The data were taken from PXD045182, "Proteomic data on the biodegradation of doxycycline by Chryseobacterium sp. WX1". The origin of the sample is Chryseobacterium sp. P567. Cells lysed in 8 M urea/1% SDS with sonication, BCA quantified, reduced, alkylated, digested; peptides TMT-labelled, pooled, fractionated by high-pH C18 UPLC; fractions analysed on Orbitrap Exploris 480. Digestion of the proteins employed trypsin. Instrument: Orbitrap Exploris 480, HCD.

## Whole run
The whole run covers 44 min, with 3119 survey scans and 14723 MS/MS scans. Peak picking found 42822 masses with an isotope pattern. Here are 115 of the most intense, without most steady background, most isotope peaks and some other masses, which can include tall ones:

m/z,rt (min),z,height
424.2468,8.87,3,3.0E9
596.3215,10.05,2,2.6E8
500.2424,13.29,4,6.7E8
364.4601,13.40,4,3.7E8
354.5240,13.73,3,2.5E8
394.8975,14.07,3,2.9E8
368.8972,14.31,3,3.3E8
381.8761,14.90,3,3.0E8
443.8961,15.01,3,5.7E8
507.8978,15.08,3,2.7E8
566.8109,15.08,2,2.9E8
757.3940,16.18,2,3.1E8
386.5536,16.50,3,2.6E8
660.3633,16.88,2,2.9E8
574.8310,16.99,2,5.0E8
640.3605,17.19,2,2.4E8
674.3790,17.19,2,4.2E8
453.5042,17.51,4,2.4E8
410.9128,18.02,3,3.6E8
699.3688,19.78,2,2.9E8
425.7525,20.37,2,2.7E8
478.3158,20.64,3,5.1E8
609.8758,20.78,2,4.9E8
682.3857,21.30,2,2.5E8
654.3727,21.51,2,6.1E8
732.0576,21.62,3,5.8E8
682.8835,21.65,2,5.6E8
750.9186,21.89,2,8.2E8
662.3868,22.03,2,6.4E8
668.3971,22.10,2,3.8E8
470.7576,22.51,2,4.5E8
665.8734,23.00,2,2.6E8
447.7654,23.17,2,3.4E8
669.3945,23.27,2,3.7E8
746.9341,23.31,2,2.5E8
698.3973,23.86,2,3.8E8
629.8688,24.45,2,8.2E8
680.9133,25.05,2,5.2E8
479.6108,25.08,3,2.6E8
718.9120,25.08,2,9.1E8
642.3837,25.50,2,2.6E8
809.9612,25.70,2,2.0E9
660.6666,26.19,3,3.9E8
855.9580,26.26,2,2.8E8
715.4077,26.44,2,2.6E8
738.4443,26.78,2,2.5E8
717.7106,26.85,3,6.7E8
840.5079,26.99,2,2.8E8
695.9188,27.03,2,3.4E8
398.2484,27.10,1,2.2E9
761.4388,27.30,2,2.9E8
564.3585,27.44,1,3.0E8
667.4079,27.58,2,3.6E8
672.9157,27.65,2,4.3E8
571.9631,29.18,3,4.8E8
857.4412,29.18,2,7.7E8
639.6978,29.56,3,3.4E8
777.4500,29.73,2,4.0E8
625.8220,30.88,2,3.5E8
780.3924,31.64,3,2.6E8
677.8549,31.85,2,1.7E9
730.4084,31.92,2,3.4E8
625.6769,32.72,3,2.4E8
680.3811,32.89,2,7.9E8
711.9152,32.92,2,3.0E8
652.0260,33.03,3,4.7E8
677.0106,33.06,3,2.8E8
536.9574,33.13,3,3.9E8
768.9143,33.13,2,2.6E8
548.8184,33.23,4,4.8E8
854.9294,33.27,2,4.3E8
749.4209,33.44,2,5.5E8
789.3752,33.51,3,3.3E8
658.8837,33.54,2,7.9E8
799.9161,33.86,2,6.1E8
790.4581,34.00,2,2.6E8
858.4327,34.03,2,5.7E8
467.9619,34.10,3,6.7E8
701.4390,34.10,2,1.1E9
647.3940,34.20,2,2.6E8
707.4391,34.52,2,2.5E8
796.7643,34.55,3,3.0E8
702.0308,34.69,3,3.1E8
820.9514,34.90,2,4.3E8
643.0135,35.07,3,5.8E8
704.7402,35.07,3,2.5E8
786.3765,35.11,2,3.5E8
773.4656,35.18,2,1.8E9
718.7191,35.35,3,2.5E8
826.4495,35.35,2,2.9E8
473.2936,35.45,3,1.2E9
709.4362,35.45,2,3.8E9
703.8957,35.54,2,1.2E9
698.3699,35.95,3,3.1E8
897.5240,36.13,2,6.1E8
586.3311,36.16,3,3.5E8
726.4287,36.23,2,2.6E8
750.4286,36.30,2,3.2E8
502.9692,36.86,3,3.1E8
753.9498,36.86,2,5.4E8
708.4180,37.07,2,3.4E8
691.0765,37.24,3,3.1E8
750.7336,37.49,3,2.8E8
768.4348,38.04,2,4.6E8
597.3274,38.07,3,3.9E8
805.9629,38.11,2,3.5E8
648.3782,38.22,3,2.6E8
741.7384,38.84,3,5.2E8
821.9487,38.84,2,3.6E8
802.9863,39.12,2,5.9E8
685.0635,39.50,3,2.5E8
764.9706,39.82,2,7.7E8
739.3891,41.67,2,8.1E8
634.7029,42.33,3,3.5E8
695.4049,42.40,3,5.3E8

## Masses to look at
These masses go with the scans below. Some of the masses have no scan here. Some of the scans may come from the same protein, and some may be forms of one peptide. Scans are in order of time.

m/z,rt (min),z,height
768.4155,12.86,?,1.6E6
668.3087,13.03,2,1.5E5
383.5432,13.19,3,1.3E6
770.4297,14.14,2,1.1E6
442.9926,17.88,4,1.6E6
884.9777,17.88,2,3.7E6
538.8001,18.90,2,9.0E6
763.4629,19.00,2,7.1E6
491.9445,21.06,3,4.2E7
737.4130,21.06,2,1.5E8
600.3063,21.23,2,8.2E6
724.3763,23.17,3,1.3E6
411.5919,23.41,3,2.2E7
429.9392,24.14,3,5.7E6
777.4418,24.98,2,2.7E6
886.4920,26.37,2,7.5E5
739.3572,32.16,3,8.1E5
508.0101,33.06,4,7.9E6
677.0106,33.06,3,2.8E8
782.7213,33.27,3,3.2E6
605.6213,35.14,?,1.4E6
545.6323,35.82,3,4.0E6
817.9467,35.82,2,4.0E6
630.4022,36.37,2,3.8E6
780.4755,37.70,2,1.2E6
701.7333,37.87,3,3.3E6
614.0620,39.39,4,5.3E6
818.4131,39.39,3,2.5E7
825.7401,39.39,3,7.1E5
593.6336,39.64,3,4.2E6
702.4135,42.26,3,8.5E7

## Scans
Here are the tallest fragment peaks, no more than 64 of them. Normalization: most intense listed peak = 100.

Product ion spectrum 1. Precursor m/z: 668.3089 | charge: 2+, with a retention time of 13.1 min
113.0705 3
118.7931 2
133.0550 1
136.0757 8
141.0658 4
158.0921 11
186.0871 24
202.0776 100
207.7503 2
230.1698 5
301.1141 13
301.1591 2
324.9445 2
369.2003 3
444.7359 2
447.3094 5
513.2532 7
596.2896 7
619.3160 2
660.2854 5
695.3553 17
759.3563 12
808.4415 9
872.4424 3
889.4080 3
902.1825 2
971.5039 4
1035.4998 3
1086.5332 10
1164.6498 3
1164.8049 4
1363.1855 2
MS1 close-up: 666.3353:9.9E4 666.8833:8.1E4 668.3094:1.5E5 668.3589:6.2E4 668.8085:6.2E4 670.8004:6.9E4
Hits: no confident match

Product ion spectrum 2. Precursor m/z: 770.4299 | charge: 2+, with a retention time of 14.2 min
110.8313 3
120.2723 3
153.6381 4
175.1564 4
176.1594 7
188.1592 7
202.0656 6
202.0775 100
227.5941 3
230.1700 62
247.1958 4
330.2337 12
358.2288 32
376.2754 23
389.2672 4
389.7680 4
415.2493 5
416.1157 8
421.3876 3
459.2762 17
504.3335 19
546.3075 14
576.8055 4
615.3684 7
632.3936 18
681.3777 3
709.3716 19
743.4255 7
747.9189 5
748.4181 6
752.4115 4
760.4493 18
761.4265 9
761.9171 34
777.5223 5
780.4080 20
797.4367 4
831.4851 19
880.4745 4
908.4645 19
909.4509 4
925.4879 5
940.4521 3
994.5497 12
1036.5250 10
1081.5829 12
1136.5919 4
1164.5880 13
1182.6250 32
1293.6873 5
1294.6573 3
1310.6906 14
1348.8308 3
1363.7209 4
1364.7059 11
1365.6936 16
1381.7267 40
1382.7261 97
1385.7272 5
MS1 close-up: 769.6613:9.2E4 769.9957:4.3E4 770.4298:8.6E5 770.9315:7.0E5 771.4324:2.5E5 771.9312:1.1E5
Hits:
1) [+229.1629]-QTSYAQQQK[+229.1629] 0.99
Peak assignments:
m/z 376.2754: y1
m/z 504.3335: y2
m/z 632.3936: y3
m/z 760.4493: y4
m/z 831.4851: y5
m/z 994.5497: y6
m/z 1081.5829: y7
m/z 1182.6250: y8
m/z 358.2288: b1
m/z 459.2762: b2
m/z 546.3075: b3
m/z 709.3716: b4
m/z 780.4080: b5
m/z 908.4645: b6
m/z 1036.5250: b7
m/z 1164.5880: b8
m/z 615.3684: y3-NH3
m/z 743.4255: y4-NH3
m/z 330.2337: a1
m/z 681.3777: a4
m/z 752.4115: a5
m/z 880.4745: a6
m/z 1136.5919: a8
m/z 761.4265: p-H2O++
m/z 761.9171: p-NH3++
m/z 230.1700: tag ion

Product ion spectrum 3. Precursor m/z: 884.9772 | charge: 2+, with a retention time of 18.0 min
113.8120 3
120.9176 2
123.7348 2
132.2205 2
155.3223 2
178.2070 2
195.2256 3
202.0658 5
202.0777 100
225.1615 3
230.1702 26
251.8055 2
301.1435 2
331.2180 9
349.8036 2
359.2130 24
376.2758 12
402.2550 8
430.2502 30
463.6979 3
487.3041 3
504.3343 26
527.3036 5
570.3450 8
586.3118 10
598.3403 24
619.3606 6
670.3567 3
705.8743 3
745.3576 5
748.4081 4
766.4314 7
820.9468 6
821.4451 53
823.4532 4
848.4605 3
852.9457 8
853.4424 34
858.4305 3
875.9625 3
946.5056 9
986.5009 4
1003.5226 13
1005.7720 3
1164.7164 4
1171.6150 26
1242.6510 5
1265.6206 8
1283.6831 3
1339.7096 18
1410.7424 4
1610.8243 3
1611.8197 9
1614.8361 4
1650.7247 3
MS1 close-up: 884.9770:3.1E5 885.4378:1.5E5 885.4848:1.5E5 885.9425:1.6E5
Hits:
1) [+229.1629]-EAPAPAGPTEDQK[+229.1629] 0.99
Peak assignments:
m/z 376.2758: y1
m/z 504.3343: y2
m/z 619.3606: y3
m/z 748.4081: y4
m/z 946.5056: y6
m/z 1003.5226: y7
m/z 1171.6150: y9
m/z 586.3118: y9++
m/z 1242.6510: y10
m/z 1339.7096: y11
m/z 670.3567: y11++
m/z 1410.7424: y12
m/z 705.8743: y12++
m/z 359.2130: b1
m/z 430.2502: b2
m/z 527.3036: b3
m/z 598.3403: b4
m/z 766.4314: b6
m/z 823.4532: b7
m/z 1265.6206: b11
m/z 487.3041: y2-NH3
m/z 986.5009: y7-NH3
m/z 331.2180: a1
m/z 402.2550: a2
m/z 570.3450: a4
m/z 230.1702: tag ion

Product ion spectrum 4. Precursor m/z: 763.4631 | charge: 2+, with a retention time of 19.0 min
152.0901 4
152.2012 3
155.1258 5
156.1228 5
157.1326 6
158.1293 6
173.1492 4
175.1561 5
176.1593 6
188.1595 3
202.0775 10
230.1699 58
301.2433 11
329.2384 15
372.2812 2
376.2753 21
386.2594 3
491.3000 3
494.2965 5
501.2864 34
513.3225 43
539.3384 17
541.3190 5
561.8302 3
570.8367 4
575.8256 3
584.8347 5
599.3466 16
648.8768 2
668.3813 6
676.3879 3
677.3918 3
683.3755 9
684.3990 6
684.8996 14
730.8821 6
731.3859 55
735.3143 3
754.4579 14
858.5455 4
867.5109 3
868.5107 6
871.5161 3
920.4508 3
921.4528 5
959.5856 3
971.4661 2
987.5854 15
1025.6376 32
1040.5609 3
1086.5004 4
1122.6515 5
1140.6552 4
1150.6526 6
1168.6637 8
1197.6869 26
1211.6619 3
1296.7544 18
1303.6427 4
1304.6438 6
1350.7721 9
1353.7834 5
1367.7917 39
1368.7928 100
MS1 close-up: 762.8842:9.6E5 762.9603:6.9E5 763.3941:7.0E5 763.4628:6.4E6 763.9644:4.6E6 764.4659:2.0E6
Hits:
1) [+229.1629]-VGDK[+229.1629]EYK[+229.1629] 0.99
Peak assignments:
m/z 376.2753: y1
m/z 539.3384: y2
m/z 668.3813: y3
m/z 1025.6376: y4
m/z 513.3225: y4++
m/z 1140.6552: y5
m/z 570.8367: y5++
m/z 1197.6869: y6
m/z 599.3466: y6++
m/z 329.2384: b1
m/z 386.2594: b2
m/z 501.2864: b3
m/z 858.5455: b4
m/z 987.5854: b5
m/z 494.2965: b5++
m/z 1150.6526: b6
m/z 575.8256: b6++
m/z 1122.6515: y5-H2O
m/z 561.8302: y5-H2O++
m/z 301.2433: a1
m/z 959.5856: a5
m/z 754.4579: p-H2O++
m/z 230.1699: tag ion

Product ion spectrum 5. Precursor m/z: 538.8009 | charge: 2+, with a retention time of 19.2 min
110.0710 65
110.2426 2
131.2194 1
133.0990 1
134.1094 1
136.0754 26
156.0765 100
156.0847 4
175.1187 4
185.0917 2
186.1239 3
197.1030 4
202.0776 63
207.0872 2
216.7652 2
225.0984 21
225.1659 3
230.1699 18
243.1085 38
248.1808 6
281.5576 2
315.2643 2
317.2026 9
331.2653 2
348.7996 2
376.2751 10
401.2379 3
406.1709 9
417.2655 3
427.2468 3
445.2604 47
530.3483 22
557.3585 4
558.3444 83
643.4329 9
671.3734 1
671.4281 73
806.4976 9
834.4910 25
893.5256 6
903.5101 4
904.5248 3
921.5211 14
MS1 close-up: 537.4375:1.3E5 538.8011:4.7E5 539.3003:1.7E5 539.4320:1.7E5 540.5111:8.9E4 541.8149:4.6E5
Hits:
1) [+229.1629]-SQIIYSH 0.99
Peak assignments:
m/z 156.0765: y1
m/z 243.1085: y2
m/z 406.1709: y3
m/z 317.2026: b1
m/z 445.2604: b2
m/z 558.3444: b3
m/z 671.4281: b4
m/z 834.4910: b5
m/z 921.5211: b6
m/z 225.0984: y2-H2O
m/z 427.2468: b2-H2O
m/z 903.5101: b6-H2O
m/z 417.2655: a2
m/z 530.3483: a3
m/z 643.4329: a4
m/z 806.4976: a5
m/z 893.5256: a6
m/z 110.0710: H immonium
m/z 136.0754: Y immonium
m/z 230.1699: tag ion

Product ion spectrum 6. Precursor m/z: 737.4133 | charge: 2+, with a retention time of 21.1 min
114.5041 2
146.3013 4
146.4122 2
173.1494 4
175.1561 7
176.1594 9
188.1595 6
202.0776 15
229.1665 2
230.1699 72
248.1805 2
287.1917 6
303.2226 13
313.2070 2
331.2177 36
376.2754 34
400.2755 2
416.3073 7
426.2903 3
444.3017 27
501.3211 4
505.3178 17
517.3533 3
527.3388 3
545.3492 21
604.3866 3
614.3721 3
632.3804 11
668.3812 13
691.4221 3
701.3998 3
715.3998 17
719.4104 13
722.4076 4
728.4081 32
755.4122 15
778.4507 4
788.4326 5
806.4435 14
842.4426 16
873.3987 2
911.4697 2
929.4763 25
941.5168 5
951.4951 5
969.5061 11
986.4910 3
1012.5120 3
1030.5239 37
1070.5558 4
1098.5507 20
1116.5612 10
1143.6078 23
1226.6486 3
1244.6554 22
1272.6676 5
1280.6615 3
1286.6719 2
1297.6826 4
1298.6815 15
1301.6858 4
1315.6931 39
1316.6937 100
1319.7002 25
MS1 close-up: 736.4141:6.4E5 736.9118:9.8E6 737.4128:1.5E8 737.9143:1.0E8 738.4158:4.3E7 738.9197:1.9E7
Hits:
1) [+229.1629]-TLTSSSYEK[+229.1629] 0.99
Peak assignments:
m/z 376.2754: y1
m/z 505.3178: y2
m/z 668.3812: y3
m/z 755.4122: y4
m/z 842.4426: y5
m/z 929.4763: y6
m/z 1030.5239: y7
m/z 1143.6078: y8
m/z 331.2177: b1
m/z 444.3017: b2
m/z 545.3492: b3
m/z 632.3804: b4
m/z 719.4104: b5
m/z 806.4435: b6
m/z 969.5061: b7
m/z 1098.5507: b8
m/z 911.4697: y6-H2O
m/z 1012.5120: y7-H2O
m/z 426.2903: b2-H2O
m/z 527.3388: b3-H2O
m/z 614.3721: b4-H2O
m/z 701.3998: b5-H2O
m/z 788.4326: b6-H2O
m/z 951.4951: b7-H2O
m/z 303.2226: a1
m/z 416.3073: a2
m/z 517.3533: a3
m/z 604.3866: a4
m/z 691.4221: a5
m/z 778.4507: a6
m/z 941.5168: a7
m/z 1070.5558: a8
m/z 728.4081: p-H2O++
m/z 230.1699: tag ion

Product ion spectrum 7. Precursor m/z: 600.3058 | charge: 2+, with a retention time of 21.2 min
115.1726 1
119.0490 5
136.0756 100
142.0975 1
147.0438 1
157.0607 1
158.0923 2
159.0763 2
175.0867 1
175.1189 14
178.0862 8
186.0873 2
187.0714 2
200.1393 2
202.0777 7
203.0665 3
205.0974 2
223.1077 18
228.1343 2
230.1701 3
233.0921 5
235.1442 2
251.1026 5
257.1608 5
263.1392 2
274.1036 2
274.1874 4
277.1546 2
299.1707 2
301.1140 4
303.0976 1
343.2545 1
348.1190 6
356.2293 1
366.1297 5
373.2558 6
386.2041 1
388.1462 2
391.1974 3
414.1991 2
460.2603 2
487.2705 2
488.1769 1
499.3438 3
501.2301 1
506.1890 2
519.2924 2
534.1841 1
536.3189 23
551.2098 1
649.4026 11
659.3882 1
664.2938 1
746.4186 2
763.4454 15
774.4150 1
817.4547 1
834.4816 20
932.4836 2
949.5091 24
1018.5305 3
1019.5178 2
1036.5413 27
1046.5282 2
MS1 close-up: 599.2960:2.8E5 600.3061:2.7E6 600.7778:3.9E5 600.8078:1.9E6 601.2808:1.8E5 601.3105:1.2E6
Hits:
1) YSDANIYVVR 0.99
Peak assignments:
m/z 175.1189: y1
m/z 274.1874: y2
m/z 373.2558: y3
m/z 536.3189: y4
m/z 649.4026: y5
m/z 763.4454: y6
m/z 834.4816: y7
m/z 949.5091: y8
m/z 1036.5413: y9
m/z 251.1026: b2
m/z 366.1297: b3
m/z 551.2098: b5
m/z 664.2938: b6
m/z 158.0923: y1-NH3
m/z 257.1608: y2-NH3
m/z 356.2293: y3-NH3
m/z 519.2924: y4-NH3
m/z 746.4186: y6-NH3
m/z 817.4547: y7-NH3
m/z 932.4836: y8-NH3
m/z 1018.5305: y9-H2O
m/z 1019.5178: y9-NH3
m/z 233.0921: b2-H2O
m/z 348.1190: b3-H2O
m/z 534.1841: b5-NH3
m/z 223.1077: a2
m/z 159.0763: DA-CO internal
m/z 186.0873: AN internal
m/z 187.0714: DA internal
m/z 200.1393: NI-CO internal
m/z 203.0665: SD internal
m/z 228.1343: NI internal
m/z 235.1442: YV-CO internal
m/z 263.1392: YV internal
m/z 274.1036: SDA internal
m/z 277.1546: IY internal
m/z 299.1707: ANI internal
m/z 301.1140: DAN internal
m/z 388.1462: SDAN internal
m/z 391.1974: NIY internal
m/z 414.1991: DANI internal
m/z 136.0756: Y immonium

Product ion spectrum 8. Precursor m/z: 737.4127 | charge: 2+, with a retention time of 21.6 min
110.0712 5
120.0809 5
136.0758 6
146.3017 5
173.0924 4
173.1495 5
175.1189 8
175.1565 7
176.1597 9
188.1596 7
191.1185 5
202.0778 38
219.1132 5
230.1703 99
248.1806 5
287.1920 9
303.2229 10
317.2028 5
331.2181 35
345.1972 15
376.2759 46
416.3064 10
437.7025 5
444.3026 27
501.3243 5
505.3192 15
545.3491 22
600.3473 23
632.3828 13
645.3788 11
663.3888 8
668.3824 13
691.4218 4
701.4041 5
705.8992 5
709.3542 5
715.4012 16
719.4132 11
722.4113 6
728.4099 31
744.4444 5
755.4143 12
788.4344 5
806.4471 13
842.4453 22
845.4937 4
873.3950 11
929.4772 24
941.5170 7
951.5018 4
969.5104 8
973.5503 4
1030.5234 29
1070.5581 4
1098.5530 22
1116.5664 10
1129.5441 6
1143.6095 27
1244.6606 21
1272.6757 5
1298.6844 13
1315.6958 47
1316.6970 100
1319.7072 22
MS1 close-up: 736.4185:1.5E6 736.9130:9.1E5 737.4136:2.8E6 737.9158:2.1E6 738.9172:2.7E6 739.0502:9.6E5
Same precursor as scan 6. The peaks in common include scan 6's y1, y2, y3, y4, y5, y6, y7 and y8.
Hits:
1) [+229.1629]-TLTSSSYEK[+229.1629] 0.99
Peak assignments:
m/z 376.2759: y1
m/z 505.3192: y2
m/z 668.3824: y3
m/z 755.4143: y4
m/z 842.4453: y5
m/z 929.4772: y6
m/z 1030.5234: y7
m/z 1143.6095: y8
m/z 331.2181: b1
m/z 444.3026: b2
m/z 545.3491: b3
m/z 632.3828: b4
m/z 719.4132: b5
m/z 806.4471: b6
m/z 969.5104: b7
m/z 1098.5530: b8
m/z 701.4041: b5-H2O
m/z 788.4344: b6-H2O
m/z 951.5018: b7-H2O
m/z 303.2229: a1
m/z 416.3064: a2
m/z 691.4218: a5
m/z 941.5170: a7
m/z 1070.5581: a8
m/z 728.4099: p-H2O++
m/z 136.0758: Y immonium
m/z 230.1703: tag ion

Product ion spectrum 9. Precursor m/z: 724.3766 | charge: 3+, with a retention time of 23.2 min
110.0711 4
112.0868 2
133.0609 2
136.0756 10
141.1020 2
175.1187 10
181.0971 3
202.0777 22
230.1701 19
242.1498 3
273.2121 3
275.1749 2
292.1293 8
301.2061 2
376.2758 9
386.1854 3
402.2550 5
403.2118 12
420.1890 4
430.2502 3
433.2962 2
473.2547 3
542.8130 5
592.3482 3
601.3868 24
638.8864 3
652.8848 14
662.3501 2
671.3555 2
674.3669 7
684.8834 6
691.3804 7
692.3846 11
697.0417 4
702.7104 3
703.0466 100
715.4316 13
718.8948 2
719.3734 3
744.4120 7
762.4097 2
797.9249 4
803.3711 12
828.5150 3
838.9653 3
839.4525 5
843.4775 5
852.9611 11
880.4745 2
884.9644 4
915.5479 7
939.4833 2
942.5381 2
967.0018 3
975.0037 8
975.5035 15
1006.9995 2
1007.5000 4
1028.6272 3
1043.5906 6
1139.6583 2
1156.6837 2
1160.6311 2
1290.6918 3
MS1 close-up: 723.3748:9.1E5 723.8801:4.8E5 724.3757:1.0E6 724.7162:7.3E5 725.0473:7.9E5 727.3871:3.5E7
Hits:
1) [+229.1629]-AEM[+15.9949]ASIYK[+229.1629]PSSEPMR 0.99
Peak assignments:
m/z 175.1187: y1
m/z 403.2118: y3
m/z 803.3711: y7
m/z 1160.6311: y8
m/z 662.3501: y9++
m/z 718.8948: y10++
m/z 762.4097: y11++
m/z 797.9249: y12++
m/z 301.2061: b1
m/z 430.2502: b2
m/z 684.8834: b8++
m/z 884.9644: b12++
m/z 386.1854: y3-NH3
m/z 671.3555: b5-CH4SO
m/z 273.2121: a1
m/z 402.2550: a2
m/z 703.0466: p-CH4SO+++
m/z 112.0868: R-NH3 immonium
m/z 136.0756: Y immonium
m/z 230.1701: tag ion

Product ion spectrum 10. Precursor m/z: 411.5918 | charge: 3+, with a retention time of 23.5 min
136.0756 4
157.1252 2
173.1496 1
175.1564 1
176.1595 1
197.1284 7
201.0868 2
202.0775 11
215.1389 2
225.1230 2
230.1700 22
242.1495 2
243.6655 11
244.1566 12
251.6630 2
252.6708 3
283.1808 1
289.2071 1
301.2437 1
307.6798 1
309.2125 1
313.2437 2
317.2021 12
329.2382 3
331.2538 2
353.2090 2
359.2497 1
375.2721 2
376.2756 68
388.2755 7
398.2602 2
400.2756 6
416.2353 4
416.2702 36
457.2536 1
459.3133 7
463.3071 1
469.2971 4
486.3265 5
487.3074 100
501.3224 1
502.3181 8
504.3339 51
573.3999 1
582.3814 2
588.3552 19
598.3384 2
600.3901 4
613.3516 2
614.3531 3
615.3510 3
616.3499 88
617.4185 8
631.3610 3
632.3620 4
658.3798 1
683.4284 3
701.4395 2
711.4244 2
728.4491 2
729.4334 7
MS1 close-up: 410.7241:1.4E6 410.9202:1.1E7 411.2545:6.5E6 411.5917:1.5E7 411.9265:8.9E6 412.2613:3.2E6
Hits:
1) [+229.1629]-SVAELQK[+229.1629] 0.90
Peak assignments:
m/z 376.2756: y1
m/z 504.3339: y2
m/z 252.6708: y2++
m/z 617.4185: y3
m/z 309.2125: y3++
m/z 317.2021: b1
m/z 416.2702: b2
m/z 487.3074: b3
m/z 616.3499: b4
m/z 729.4334: b5
m/z 359.2497: y1-NH3
m/z 486.3265: y2-H2O
m/z 244.1566: y2-NH3++
m/z 600.3901: y3-NH3
m/z 728.4491: y4-H2O
m/z 398.2602: b2-H2O
m/z 469.2971: b3-H2O
m/z 598.3384: b4-H2O
m/z 711.4244: b5-H2O
m/z 289.2071: a1
m/z 388.2755: a2
m/z 459.3133: a3
m/z 588.3552: a4
m/z 701.4395: a5
m/z 201.0868: AE internal
m/z 242.1495: LQ internal
m/z 230.1700: tag ion

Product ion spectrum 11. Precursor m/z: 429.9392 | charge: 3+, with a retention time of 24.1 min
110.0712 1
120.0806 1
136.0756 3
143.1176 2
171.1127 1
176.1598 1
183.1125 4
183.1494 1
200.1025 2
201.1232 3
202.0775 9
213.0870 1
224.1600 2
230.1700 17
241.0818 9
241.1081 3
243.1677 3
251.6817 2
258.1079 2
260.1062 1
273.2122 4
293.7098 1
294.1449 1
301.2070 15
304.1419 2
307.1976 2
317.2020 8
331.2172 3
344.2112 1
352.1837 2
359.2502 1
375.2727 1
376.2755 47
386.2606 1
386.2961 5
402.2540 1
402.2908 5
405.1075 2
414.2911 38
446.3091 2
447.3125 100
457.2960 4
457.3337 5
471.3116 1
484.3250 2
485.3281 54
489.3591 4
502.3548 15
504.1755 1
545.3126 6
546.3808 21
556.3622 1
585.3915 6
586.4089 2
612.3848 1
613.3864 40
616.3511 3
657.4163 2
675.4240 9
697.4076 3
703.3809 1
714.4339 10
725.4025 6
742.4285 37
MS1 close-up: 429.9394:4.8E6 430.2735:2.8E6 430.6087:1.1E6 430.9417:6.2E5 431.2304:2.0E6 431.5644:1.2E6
Hits:
1) [+229.1629]-ALAQEVAK[+229.1629] 0.99
Peak assignments:
m/z 376.2755: y1
m/z 447.3125: y2
m/z 224.1600: y2++
m/z 546.3808: y3
m/z 675.4240: y4
m/z 301.2070: b1
m/z 414.2911: b2
m/z 485.3281: b3
m/z 613.3864: b4
m/z 742.4285: b5
m/z 359.2502: y1-NH3
m/z 657.4163: y4-H2O
m/z 725.4025: b5-NH3
m/z 273.2122: a1
m/z 386.2961: a2
m/z 457.3337: a3
m/z 585.3915: a4
m/z 714.4339: a5
m/z 143.1176: VA-CO internal
m/z 171.1127: VA internal
m/z 200.1025: AQ internal
m/z 258.1079: QE internal
m/z 230.1700: tag ion

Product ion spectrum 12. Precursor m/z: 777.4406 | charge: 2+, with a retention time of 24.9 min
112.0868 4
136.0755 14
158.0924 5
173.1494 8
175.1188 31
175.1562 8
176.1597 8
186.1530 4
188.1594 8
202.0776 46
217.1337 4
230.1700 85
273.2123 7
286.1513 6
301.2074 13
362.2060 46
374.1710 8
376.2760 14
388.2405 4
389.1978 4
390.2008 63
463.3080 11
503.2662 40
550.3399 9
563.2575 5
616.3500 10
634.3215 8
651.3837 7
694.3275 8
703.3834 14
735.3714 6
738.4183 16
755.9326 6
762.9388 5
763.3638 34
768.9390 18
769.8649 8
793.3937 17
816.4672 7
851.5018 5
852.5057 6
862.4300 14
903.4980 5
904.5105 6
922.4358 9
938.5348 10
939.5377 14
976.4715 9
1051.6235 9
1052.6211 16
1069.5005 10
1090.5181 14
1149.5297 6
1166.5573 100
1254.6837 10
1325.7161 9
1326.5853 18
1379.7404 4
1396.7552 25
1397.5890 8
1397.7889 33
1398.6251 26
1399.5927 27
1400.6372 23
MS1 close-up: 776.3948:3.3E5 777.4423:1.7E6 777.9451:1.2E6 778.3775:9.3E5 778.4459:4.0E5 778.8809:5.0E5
Hits:
1) [+229.1629]-ASDLSLSTSSK[+229.1629] 0.99
Peak assignments:
m/z 376.2760: y1
m/z 463.3080: y2
m/z 550.3399: y3
m/z 651.3837: y4
m/z 738.4183: y5
m/z 851.5018: y6
m/z 938.5348: y7
m/z 1051.6235: y8
m/z 301.2074: b1
m/z 388.2405: b2
m/z 503.2662: b3
m/z 616.3500: b4
m/z 703.3834: b5
m/z 816.4672: b6
m/z 903.4980: b7
m/z 273.2123: a1
m/z 230.1700: tag ion

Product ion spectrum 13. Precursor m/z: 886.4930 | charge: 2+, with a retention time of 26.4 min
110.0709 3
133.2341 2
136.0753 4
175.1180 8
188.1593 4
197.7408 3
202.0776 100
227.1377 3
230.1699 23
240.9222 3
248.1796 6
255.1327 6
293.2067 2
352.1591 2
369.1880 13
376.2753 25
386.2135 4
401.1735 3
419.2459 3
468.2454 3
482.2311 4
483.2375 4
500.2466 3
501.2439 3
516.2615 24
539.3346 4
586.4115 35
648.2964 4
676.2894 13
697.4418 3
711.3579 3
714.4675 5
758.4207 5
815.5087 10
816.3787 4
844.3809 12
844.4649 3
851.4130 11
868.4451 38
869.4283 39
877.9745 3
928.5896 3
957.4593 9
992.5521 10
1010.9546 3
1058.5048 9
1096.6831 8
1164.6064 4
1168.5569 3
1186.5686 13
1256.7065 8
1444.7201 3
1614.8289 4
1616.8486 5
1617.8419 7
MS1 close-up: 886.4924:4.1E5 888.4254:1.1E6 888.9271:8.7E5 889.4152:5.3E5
Hits:
1) [+229.1629]-GGGDC[+57.0215]PAITQPIK[+229.1629] 0.99
Peak assignments:
m/z 376.2753: y1
m/z 586.4115: y3
m/z 714.4675: y4
m/z 815.5087: y5
m/z 928.5896: y6
m/z 1096.6831: y8
m/z 1256.7065: y9
m/z 516.2615: b4
m/z 676.2894: b5
m/z 844.3809: b7
m/z 957.4593: b8
m/z 1058.5048: b9
m/z 1186.5686: b10
m/z 697.4418: y4-NH3
m/z 1168.5569: b10-H2O
m/z 648.2964: a5
m/z 816.3787: a7
m/z 877.9745: p-NH3++
m/z 230.1699: tag ion

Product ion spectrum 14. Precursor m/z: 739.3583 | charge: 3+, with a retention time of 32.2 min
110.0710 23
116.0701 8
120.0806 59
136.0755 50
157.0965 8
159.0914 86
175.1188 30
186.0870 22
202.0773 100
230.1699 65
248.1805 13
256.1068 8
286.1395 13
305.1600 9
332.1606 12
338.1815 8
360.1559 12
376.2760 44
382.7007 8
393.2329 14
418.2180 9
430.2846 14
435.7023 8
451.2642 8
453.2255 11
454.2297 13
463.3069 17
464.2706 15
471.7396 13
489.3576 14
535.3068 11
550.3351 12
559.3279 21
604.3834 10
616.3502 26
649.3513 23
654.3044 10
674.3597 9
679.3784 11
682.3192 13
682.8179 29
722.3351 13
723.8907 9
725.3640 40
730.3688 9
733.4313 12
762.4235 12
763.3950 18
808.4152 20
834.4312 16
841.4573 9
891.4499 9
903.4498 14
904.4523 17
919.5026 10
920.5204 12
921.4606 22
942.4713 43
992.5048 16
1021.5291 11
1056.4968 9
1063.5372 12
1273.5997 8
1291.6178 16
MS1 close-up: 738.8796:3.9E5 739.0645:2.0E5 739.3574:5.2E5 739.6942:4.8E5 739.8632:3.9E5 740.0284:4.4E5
Hits:
1) [+229.1629]-TVEGPNDFATM[+15.9949]EEVIYR 0.90
Peak assignments:
m/z 175.1188: y1
m/z 338.1815: y2
m/z 451.2642: y3
m/z 550.3351: y4
m/z 679.3784: y5
m/z 808.4152: y6
m/z 1056.4968: y8
m/z 430.2846: b2
m/z 559.3279: b3
m/z 616.3502: b4
m/z 942.4713: b7
m/z 891.4499: y7-CH4SO
m/z 992.5048: y8-CH4SO
m/z 1063.5372: y9-CH4SO
m/z 286.1395: VEG internal
m/z 120.0806: F immonium
m/z 136.0755: Y immonium
m/z 230.1699: tag ion

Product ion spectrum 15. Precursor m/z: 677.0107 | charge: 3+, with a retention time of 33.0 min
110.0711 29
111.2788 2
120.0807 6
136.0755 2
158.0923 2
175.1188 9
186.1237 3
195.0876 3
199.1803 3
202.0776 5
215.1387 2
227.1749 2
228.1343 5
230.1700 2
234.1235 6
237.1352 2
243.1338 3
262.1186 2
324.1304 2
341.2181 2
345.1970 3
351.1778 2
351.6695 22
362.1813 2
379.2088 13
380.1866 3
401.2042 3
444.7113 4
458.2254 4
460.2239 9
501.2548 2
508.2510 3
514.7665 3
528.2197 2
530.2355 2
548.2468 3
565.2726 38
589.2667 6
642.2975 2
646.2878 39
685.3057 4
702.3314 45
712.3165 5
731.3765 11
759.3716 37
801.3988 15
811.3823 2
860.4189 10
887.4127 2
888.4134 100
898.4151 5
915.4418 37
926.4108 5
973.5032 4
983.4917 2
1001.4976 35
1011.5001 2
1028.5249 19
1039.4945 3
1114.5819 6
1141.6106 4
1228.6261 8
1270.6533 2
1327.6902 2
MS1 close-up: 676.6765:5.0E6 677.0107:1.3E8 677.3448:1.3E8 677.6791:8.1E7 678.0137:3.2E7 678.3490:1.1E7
Hits:
1) [+229.1629]-DDEGLEIINVHGEGFR 0.99
Peak assignments:
m/z 175.1188: y1
m/z 379.2088: y3
m/z 508.2510: y4
m/z 565.2726: y5
m/z 702.3314: y6
m/z 351.6695: y6++
m/z 801.3988: y7
m/z 401.2042: y7++
m/z 915.4418: y8
m/z 458.2254: y8++
m/z 1028.5249: y9
m/z 514.7665: y9++
m/z 1141.6106: y10
m/z 1270.6533: y11
m/z 345.1970: b1
m/z 460.2239: b2
m/z 589.2667: b3
m/z 646.2878: b4
m/z 759.3716: b5
m/z 888.4134: b6
m/z 1001.4976: b7
m/z 1114.5819: b8
m/z 1228.6261: b9
m/z 1327.6902: b10
m/z 158.0923: y1-NH3
m/z 362.1813: y3-NH3
m/z 548.2468: y5-NH3
m/z 685.3057: y6-NH3
m/z 898.4151: y8-NH3
m/z 1011.5001: y9-NH3
m/z 983.4917: b7-H2O
m/z 731.3765: a5
m/z 860.4189: a6
m/z 973.5032: a7
m/z 195.0876: HG internal
m/z 199.1803: II-CO internal
m/z 215.1387: LE-CO internal
m/z 227.1749: II internal
m/z 228.1343: IN internal
m/z 237.1352: VH internal
m/z 243.1338: LE internal
m/z 324.1304: HGE internal
m/z 341.2181: IIN internal
m/z 351.1778: NVH internal
m/z 110.0711: H immonium
m/z 120.0807: F immonium
m/z 230.1700: tag ion

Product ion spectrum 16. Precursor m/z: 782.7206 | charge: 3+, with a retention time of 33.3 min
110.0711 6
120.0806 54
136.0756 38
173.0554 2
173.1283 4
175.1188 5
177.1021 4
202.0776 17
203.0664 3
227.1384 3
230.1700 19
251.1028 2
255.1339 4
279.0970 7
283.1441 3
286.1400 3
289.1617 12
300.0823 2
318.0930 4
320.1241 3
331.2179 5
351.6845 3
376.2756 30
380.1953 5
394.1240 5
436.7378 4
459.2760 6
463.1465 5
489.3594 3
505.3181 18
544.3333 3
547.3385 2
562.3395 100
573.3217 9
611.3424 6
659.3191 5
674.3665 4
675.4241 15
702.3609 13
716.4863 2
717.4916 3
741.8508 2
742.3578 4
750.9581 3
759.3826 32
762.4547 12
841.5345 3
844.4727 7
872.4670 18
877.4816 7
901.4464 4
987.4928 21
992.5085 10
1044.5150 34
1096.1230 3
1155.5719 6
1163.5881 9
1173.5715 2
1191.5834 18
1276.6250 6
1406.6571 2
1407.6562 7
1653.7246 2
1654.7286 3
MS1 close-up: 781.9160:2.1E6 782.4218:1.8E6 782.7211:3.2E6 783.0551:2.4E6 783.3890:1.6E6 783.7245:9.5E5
Hits:
1) [+229.1629]-TQNEGIDGFYDDSIGEK[+229.1629] 0.99
Peak assignments:
m/z 376.2756: y1
m/z 505.3181: y2
m/z 562.3395: y3
m/z 675.4241: y4
m/z 762.4547: y5
m/z 877.4816: y6
m/z 992.5085: y7
m/z 1155.5719: y8
m/z 331.2179: b1
m/z 459.2760: b2
m/z 573.3217: b3
m/z 702.3609: b4
m/z 759.3826: b5
m/z 872.4670: b6
m/z 987.4928: b7
m/z 1044.5150: b8
m/z 1191.5834: b9
m/z 544.3333: y3-H2O
m/z 742.3578: b5-NH3
m/z 1173.5715: b9-H2O
m/z 1653.7246: b13-H2O
m/z 674.3665: a4
m/z 844.4727: a6
m/z 1163.5881: a9
m/z 173.0554: DG internal
m/z 203.0664: DS internal
m/z 251.1028: YD-CO internal
m/z 279.0970: YD internal
m/z 286.1400: GID internal
m/z 300.0823: DDS-H2O internal
m/z 318.0930: DDS internal
m/z 320.1241: DGF internal
m/z 394.1240: YDD internal
m/z 120.0806: F immonium
m/z 136.0756: Y immonium
m/z 230.1700: tag ion
m/z 1654.7286: b13-H2O 13C

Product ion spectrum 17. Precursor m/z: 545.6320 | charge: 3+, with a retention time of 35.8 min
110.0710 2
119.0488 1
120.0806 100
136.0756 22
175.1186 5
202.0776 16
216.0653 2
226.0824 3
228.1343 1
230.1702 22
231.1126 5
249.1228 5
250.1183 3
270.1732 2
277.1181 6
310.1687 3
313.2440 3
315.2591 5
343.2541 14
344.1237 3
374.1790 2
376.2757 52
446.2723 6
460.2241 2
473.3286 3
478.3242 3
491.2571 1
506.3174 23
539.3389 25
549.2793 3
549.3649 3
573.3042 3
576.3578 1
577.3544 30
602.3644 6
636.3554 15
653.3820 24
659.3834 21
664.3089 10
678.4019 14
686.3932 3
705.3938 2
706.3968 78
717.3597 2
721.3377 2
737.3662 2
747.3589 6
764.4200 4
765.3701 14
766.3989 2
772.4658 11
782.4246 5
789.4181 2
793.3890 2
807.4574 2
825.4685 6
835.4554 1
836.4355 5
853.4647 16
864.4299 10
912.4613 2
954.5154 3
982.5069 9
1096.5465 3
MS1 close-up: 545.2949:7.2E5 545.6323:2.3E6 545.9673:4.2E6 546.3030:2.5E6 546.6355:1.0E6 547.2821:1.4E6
Hits:
1) [+229.1629]-LYAEFENYK[+229.1629] 0.99
Peak assignments:
m/z 376.2757: y1
m/z 539.3389: y2
m/z 270.1732: y2++
m/z 653.3820: y3
m/z 782.4246: y4
m/z 343.2541: b1
m/z 506.3174: b2
m/z 577.3544: b3
m/z 706.3968: b4
m/z 853.4647: b5
m/z 982.5069: b6
m/z 1096.5465: b7
m/z 636.3554: y3-NH3
m/z 764.4200: y4-H2O
m/z 912.4613: y5-NH3
m/z 835.4554: b5-H2O
m/z 315.2591: a1
m/z 478.3242: a2
m/z 549.3649: a3
m/z 678.4019: a4
m/z 825.4685: a5
m/z 954.5154: a6
m/z 249.1228: EF-CO internal
m/z 277.1181: EF internal
m/z 120.0806: F immonium
m/z 136.0756: Y immonium
m/z 230.1702: tag ion

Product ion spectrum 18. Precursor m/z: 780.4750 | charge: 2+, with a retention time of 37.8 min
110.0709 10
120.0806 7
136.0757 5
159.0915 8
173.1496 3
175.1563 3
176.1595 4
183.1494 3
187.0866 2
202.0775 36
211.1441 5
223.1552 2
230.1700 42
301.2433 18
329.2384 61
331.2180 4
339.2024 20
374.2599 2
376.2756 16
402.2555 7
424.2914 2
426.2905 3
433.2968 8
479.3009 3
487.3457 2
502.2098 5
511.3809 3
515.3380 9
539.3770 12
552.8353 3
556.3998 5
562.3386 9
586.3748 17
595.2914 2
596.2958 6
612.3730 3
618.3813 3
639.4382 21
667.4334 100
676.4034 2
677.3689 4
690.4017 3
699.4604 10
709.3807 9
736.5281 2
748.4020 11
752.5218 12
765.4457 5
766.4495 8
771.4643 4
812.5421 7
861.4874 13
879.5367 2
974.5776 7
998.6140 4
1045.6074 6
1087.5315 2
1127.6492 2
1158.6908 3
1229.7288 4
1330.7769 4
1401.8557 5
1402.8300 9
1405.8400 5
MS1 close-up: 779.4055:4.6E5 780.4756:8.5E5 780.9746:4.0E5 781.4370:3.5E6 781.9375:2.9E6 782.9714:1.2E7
Hits:
1) [+229.1629]-TALAILADEGK[+229.1629] 0.99
Peak assignments:
m/z 376.2756: y1
m/z 433.2968: y2
m/z 562.3386: y3
m/z 677.3689: y4
m/z 748.4020: y5
m/z 861.4874: y6
m/z 974.5776: y7
m/z 1045.6074: y8
m/z 1158.6908: y9
m/z 1229.7288: y10
m/z 331.2180: b1
m/z 402.2555: b2
m/z 515.3380: b3
m/z 586.3748: b4
m/z 699.4604: b5
m/z 812.5421: b6
m/z 998.6140: b8
m/z 1127.6492: b9
m/z 374.2599: a2
m/z 487.3457: a3
m/z 771.4643: p-H2O++
m/z 230.1700: tag ion

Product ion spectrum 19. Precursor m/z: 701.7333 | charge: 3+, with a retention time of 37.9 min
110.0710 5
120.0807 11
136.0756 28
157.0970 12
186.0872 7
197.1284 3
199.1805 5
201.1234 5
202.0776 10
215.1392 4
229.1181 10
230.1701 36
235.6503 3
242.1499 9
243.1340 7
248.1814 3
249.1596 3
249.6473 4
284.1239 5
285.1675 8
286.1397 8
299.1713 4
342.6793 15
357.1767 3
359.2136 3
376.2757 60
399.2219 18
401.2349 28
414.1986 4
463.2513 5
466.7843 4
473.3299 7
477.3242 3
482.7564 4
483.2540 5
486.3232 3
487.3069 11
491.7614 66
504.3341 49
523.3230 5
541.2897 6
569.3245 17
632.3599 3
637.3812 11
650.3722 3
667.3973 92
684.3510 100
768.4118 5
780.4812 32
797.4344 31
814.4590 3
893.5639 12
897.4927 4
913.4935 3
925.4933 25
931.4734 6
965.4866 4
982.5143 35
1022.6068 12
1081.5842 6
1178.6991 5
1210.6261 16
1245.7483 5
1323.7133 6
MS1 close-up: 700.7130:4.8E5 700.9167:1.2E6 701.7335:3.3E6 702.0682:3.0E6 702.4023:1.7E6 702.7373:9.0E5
Hits:
1) [+229.1629]-GNPADLQGVELIYQK[+229.1629] 0.99
Peak assignments:
m/z 376.2757: y1
m/z 504.3341: y2
m/z 667.3973: y3
m/z 780.4812: y4
m/z 893.5639: y5
m/z 1022.6068: y6
m/z 1178.6991: y8
m/z 401.2349: b2
m/z 569.3245: b4
m/z 684.3510: b5
m/z 797.4344: b6
m/z 925.4933: b7
m/z 982.5143: b8
m/z 1081.5842: b9
m/z 1210.6261: b10
m/z 1323.7133: b11
m/z 486.3232: y2-H2O
m/z 487.3069: y2-NH3
m/z 650.3722: y3-NH3
m/z 965.4866: b8-NH3
m/z 897.4927: a7
m/z 157.0970: GV internal
m/z 186.0872: QG internal
m/z 201.1234: DL-CO internal
m/z 215.1392: EL-CO internal
m/z 229.1181: DL internal
m/z 242.1499: LQ internal
m/z 243.1340: EL internal
m/z 284.1239: PAD internal
m/z 286.1397: GVE internal
m/z 299.1713: LQG internal
m/z 357.1767: DLQ internal
m/z 399.2219: GVEL internal
m/z 414.1986: DLQG internal
m/z 136.0756: Y immonium
m/z 230.1701: tag ion

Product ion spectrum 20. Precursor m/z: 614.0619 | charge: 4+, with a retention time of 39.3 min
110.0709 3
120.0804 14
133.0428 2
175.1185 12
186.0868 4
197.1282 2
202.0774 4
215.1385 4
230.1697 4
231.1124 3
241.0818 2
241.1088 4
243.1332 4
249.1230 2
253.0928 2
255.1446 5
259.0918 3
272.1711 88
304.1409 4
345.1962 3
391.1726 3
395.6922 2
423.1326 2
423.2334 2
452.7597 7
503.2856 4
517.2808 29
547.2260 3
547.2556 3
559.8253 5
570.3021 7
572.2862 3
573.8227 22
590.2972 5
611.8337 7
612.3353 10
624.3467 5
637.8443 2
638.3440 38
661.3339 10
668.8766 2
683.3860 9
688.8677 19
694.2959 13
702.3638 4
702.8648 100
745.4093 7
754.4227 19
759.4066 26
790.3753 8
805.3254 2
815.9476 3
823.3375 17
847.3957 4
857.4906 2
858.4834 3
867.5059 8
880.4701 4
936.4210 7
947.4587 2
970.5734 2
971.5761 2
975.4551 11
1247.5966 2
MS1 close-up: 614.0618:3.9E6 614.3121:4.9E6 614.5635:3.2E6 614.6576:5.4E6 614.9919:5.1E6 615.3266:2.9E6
Hits:
1) [+229.1629]-DSDK[+229.1629]EIEEIIEFC[+57.0215]DPR 0.99
Peak assignments:
m/z 175.1185: y1
m/z 272.1711: y2
m/z 547.2260: y4
m/z 694.2959: y5
m/z 823.3375: y6
m/z 936.4210: y7
m/z 345.1962: b1
m/z 547.2556: b3
m/z 452.7597: b4++
m/z 517.2808: b5++
m/z 573.8227: b6++
m/z 638.3440: b7++
m/z 702.8648: b8++
m/z 759.4066: b9++
m/z 815.9476: b10++
m/z 880.4701: b11++
m/z 255.1446: y2-NH3
m/z 805.3254: y6-H2O
m/z 215.1385: EI-CO internal
m/z 241.0818: EE-H2O internal
m/z 243.1332: EI internal
m/z 259.0918: EE internal
m/z 423.1326: FC[+57.0215]D internal
m/z 503.2856: IIEF internal
m/z 120.0804: F immonium
m/z 133.0428: C(cam) immonium
m/z 230.1697: tag ion

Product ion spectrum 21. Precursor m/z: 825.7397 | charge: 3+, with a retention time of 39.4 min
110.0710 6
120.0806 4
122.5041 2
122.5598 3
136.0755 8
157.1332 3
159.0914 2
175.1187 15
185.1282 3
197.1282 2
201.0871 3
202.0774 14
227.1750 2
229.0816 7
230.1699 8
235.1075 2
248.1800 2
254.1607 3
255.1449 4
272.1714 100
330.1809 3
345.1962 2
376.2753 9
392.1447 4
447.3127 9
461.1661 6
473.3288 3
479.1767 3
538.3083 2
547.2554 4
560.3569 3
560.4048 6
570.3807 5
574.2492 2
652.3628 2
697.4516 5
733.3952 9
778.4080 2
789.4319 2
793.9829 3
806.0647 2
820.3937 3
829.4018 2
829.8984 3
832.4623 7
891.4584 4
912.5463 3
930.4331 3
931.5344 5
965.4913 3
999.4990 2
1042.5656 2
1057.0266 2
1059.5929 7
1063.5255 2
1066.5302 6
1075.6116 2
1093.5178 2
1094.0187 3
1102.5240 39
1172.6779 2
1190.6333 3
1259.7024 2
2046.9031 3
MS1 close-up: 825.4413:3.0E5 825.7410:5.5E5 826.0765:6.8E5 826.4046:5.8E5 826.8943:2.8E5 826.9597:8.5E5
Hits:
1) [+229.1629]-DSDK[+229.1629]EIEEIIEFC[+57.0215]DPR and a sodium ion in place of a proton (+21.982 Da), position not fixed by the fragments 0.40
Peak assignments:
m/z 175.1187: y1
m/z 272.1714: y2
m/z 345.1962: b1
m/z 547.2554: b3
m/z 891.4584: b11++
m/z 1102.5240: b14++
m/z 254.1607: y2-H2O
m/z 255.1449: y2-NH3
m/z 1093.5178: b14-H2O++
m/z 1094.0187: b14-NH3++
m/z 227.1750: II internal
m/z 120.0806: F immonium
m/z 230.1699: tag ion

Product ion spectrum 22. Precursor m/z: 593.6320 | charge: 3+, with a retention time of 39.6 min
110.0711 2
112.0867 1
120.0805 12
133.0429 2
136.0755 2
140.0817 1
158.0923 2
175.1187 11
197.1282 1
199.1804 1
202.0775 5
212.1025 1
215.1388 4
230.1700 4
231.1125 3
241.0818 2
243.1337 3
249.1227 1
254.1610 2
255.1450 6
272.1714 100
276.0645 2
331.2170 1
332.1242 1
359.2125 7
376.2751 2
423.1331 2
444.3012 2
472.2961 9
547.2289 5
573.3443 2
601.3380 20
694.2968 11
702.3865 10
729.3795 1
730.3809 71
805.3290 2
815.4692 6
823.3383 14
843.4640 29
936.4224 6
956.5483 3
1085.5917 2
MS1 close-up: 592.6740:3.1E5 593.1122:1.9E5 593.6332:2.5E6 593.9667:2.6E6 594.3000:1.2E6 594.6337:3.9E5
Against scan 20, the neutral mass is about 674.34 Da lighter. Recurring here: that scan's y1, y2, y4, y5, y6 and y7.
Hits:
1) [+229.1629]-EIEEIIEFC[+57.0215]DPR 0.99
Peak assignments:
m/z 175.1187: y1
m/z 272.1714: y2
m/z 547.2289: y4
m/z 694.2968: y5
m/z 823.3383: y6
m/z 936.4224: y7
m/z 359.2125: b1
m/z 472.2961: b2
m/z 601.3380: b3
m/z 730.3809: b4
m/z 843.4640: b5
m/z 956.5483: b6
m/z 1085.5917: b7
m/z 158.0923: y1-NH3
m/z 254.1610: y2-H2O
m/z 255.1450: y2-NH3
m/z 805.3290: y6-H2O
m/z 331.2170: a1
m/z 444.3012: a2
m/z 573.3443: a3
m/z 702.3865: a4
m/z 815.4692: a5
m/z 215.1388: IE-CO internal
m/z 243.1337: IE internal
m/z 276.0645: C[+57.0215]D internal
m/z 423.1331: FC[+57.0215]D internal
m/z 112.0867: R-NH3 immonium
m/z 120.0805: F immonium
m/z 133.0429: C(cam) immonium
m/z 230.1700: tag ion

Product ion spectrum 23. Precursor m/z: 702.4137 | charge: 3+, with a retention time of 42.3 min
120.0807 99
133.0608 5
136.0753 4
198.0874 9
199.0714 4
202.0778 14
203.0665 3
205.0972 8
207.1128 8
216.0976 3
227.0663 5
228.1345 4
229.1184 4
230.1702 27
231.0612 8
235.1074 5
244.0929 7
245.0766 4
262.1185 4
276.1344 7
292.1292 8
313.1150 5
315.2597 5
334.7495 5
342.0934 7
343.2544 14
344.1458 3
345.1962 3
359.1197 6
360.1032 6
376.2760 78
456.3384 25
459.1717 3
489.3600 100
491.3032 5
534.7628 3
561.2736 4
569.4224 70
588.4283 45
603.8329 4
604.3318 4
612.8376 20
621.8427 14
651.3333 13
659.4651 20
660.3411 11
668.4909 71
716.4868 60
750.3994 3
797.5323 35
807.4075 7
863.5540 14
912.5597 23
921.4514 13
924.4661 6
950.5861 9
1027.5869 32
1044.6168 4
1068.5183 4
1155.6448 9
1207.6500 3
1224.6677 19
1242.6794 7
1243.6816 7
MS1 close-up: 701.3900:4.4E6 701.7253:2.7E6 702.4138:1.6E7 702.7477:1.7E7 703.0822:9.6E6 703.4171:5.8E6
Hits:
1) [+229.1629]-ILLVEDDQSFGAVLK[+229.1629] 0.99
Peak assignments:
m/z 376.2760: y1
m/z 489.3600: y2
m/z 588.4283: y3
m/z 659.4651: y4
m/z 716.4868: y5
m/z 863.5540: y6
m/z 950.5861: y7
m/z 343.2544: b1
m/z 456.3384: b2
m/z 569.4224: b3
m/z 668.4909: b4
m/z 797.5323: b5
m/z 912.5597: b6
m/z 1027.5869: b7
m/z 1155.6448: b8
m/z 1242.6794: b9
m/z 1224.6677: b9-H2O
m/z 315.2597: a1
m/z 198.0874: QS-H2O internal
m/z 203.0665: DD-CO internal
m/z 205.0972: FG internal
m/z 207.1128: SF-CO internal
m/z 216.0976: QS internal
m/z 227.0663: ED-H2O internal
m/z 228.1345: GAV internal
m/z 229.1184: VE internal
m/z 231.0612: DD internal
m/z 235.1074: SF internal
m/z 244.0929: DQ internal
m/z 245.0766: ED internal
m/z 276.1344: FGA internal
m/z 292.1292: SFG internal
m/z 342.0934: EDD-H2O internal
m/z 344.1458: VED internal
m/z 359.1197: DDQ internal
m/z 360.1032: EDD internal
m/z 459.1717: VEDD internal
m/z 120.0807: F immonium
m/z 230.1702: tag ion
m/z 1243.6816: b9 13C

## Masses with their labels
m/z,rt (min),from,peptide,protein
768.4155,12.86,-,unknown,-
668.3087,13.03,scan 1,unknown,-
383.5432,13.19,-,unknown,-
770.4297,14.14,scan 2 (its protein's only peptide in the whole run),[+229.1629]-QTSYAQQQK[+229.1629],Peptidoglycan hydrolase (A0AAD0YTI4) (rests on one peptide)
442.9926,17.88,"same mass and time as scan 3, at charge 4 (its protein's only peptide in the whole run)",[+229.1629]-EAPAPAGPTEDQK[+229.1629],mscL (rests on one peptide)
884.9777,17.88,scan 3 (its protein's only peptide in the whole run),[+229.1629]-EAPAPAGPTEDQK[+229.1629],mscL (rests on one peptide)
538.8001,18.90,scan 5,[+229.1629]-SQIIYSH,Glycosyltransferase (A0A411DQY0)
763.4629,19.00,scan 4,[+229.1629]-VGDK[+229.1629]EYK[+229.1629],DNA-binding response regulator (A0A0N0ZXA0)
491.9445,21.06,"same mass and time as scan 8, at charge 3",[+229.1629]-TLTSSSYEK[+229.1629],Ferric uptake regulation protein (A0A4U8VKR4)
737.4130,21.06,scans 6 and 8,[+229.1629]-TLTSSSYEK[+229.1629],Ferric uptake regulation protein (A0A4U8VKR4)
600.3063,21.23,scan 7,YSDANIYVVR,non-specific protein-tyrosine kinase (A0A411DNQ4)
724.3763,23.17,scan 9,[+229.1629]-AEM[+15.9949]ASIYK[+229.1629]PSSEPMR,non-specific protein-tyrosine kinase (A0A411DNQ4)
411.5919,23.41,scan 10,[+229.1629]-SVAELQK[+229.1629],non-specific protein-tyrosine kinase (A0A411DNQ4)
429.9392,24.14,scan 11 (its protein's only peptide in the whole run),[+229.1629]-ALAQEVAK[+229.1629],3-ketoacyl-ACP reductase (A0A0N0IWE6) (rests on one peptide)
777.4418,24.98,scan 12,[+229.1629]-ASDLSLSTSSK[+229.1629],non-specific protein-tyrosine kinase (A0A411DNQ4)
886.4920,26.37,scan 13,[+229.1629]-GGGDC[+57.0215]PAITQPIK[+229.1629],Uncharacterized protein (A0A411DQW5)
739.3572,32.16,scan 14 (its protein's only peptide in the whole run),[+229.1629]-TVEGPNDFATM[+15.9949]EEVIYR,uvrC (rests on one peptide)
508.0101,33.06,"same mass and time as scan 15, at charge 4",[+229.1629]-DDEGLEIINVHGEGFR,DNA-binding response regulator (A0A0N0ZXA0)
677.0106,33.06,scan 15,[+229.1629]-DDEGLEIINVHGEGFR,DNA-binding response regulator (A0A0N0ZXA0)
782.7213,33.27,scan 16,[+229.1629]-TQNEGIDGFYDDSIGEK[+229.1629],Glycosyltransferase (A0A411DQY0)
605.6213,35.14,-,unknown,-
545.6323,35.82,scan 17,[+229.1629]-LYAEFENYK[+229.1629],grpE
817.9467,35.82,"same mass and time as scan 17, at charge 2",[+229.1629]-LYAEFENYK[+229.1629],grpE
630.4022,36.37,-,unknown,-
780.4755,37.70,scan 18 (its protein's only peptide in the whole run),[+229.1629]-TALAILADEGK[+229.1629],Serine hydrolase (A0A411DPF1) (rests on one peptide)
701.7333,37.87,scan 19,[+229.1629]-GNPADLQGVELIYQK[+229.1629],grpE
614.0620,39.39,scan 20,[+229.1629]-DSDK[+229.1629]EIEEIIEFC[+57.0215]DPR,Ferric uptake regulation protein (A0A4U8VKR4)
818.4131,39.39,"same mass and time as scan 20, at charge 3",[+229.1629]-DSDK[+229.1629]EIEEIIEFC[+57.0215]DPR,Ferric uptake regulation protein (A0A4U8VKR4)
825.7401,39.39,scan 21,"[+229.1629]-DSDK[+229.1629]EIEEIIEFC[+57.0215]DPR plus a sodium ion in place of a proton (+21.982 Da), site not determined (only a guess)","Ferric uptake regulation protein (A0A4U8VKR4), if the peptide is right"
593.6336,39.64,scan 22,[+229.1629]-EIEEIIEFC[+57.0215]DPR,Ferric uptake regulation protein (A0A4U8VKR4)
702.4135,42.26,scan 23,[+229.1629]-ILLVEDDQSFGAVLK[+229.1629],DNA-binding response regulator (A0A0N0ZXA0)

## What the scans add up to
- Scans 4, 15 and 23: 3 peptides of DNA-binding response regulator (AOB46_08200, A0A0N0ZXA0, Chryseobacterium indologenes). These scans cover residues 5-19, 148-154 and 208-223 of its 228 residues.
- Scans 5 and 16: 2 peptides of Glycosyltransferase (EU348_16715, A0A411DQY0, Chryseobacterium indologenes). These scans cover residues 53-59 and 310-326 of its 377 residues.
- Scans 6, 8, 20 and 22: 3 peptides of Ferric uptake regulation protein (EG352_10795, A0A4U8VKR4, Chryseobacterium indologenes). These scans cover residues 89-97 and 113-128 of its 157 residues. Scan 21 may belong here too.
- Scans 7, 9, 10 and 12: 4 peptides of non-specific protein-tyrosine kinase (EU348_12755, A0A411DNQ4, Chryseobacterium indologenes). These scans cover residues 65-75, 283-289, 407-421 and 746-755 of its 834 residues.
- Scans 17 and 19: 2 peptides of Protein GrpE (grpE, A0AAD0YZ20, Chryseobacterium indologenes). These scans cover residues 49-57 and 97-111 of its 178 residues.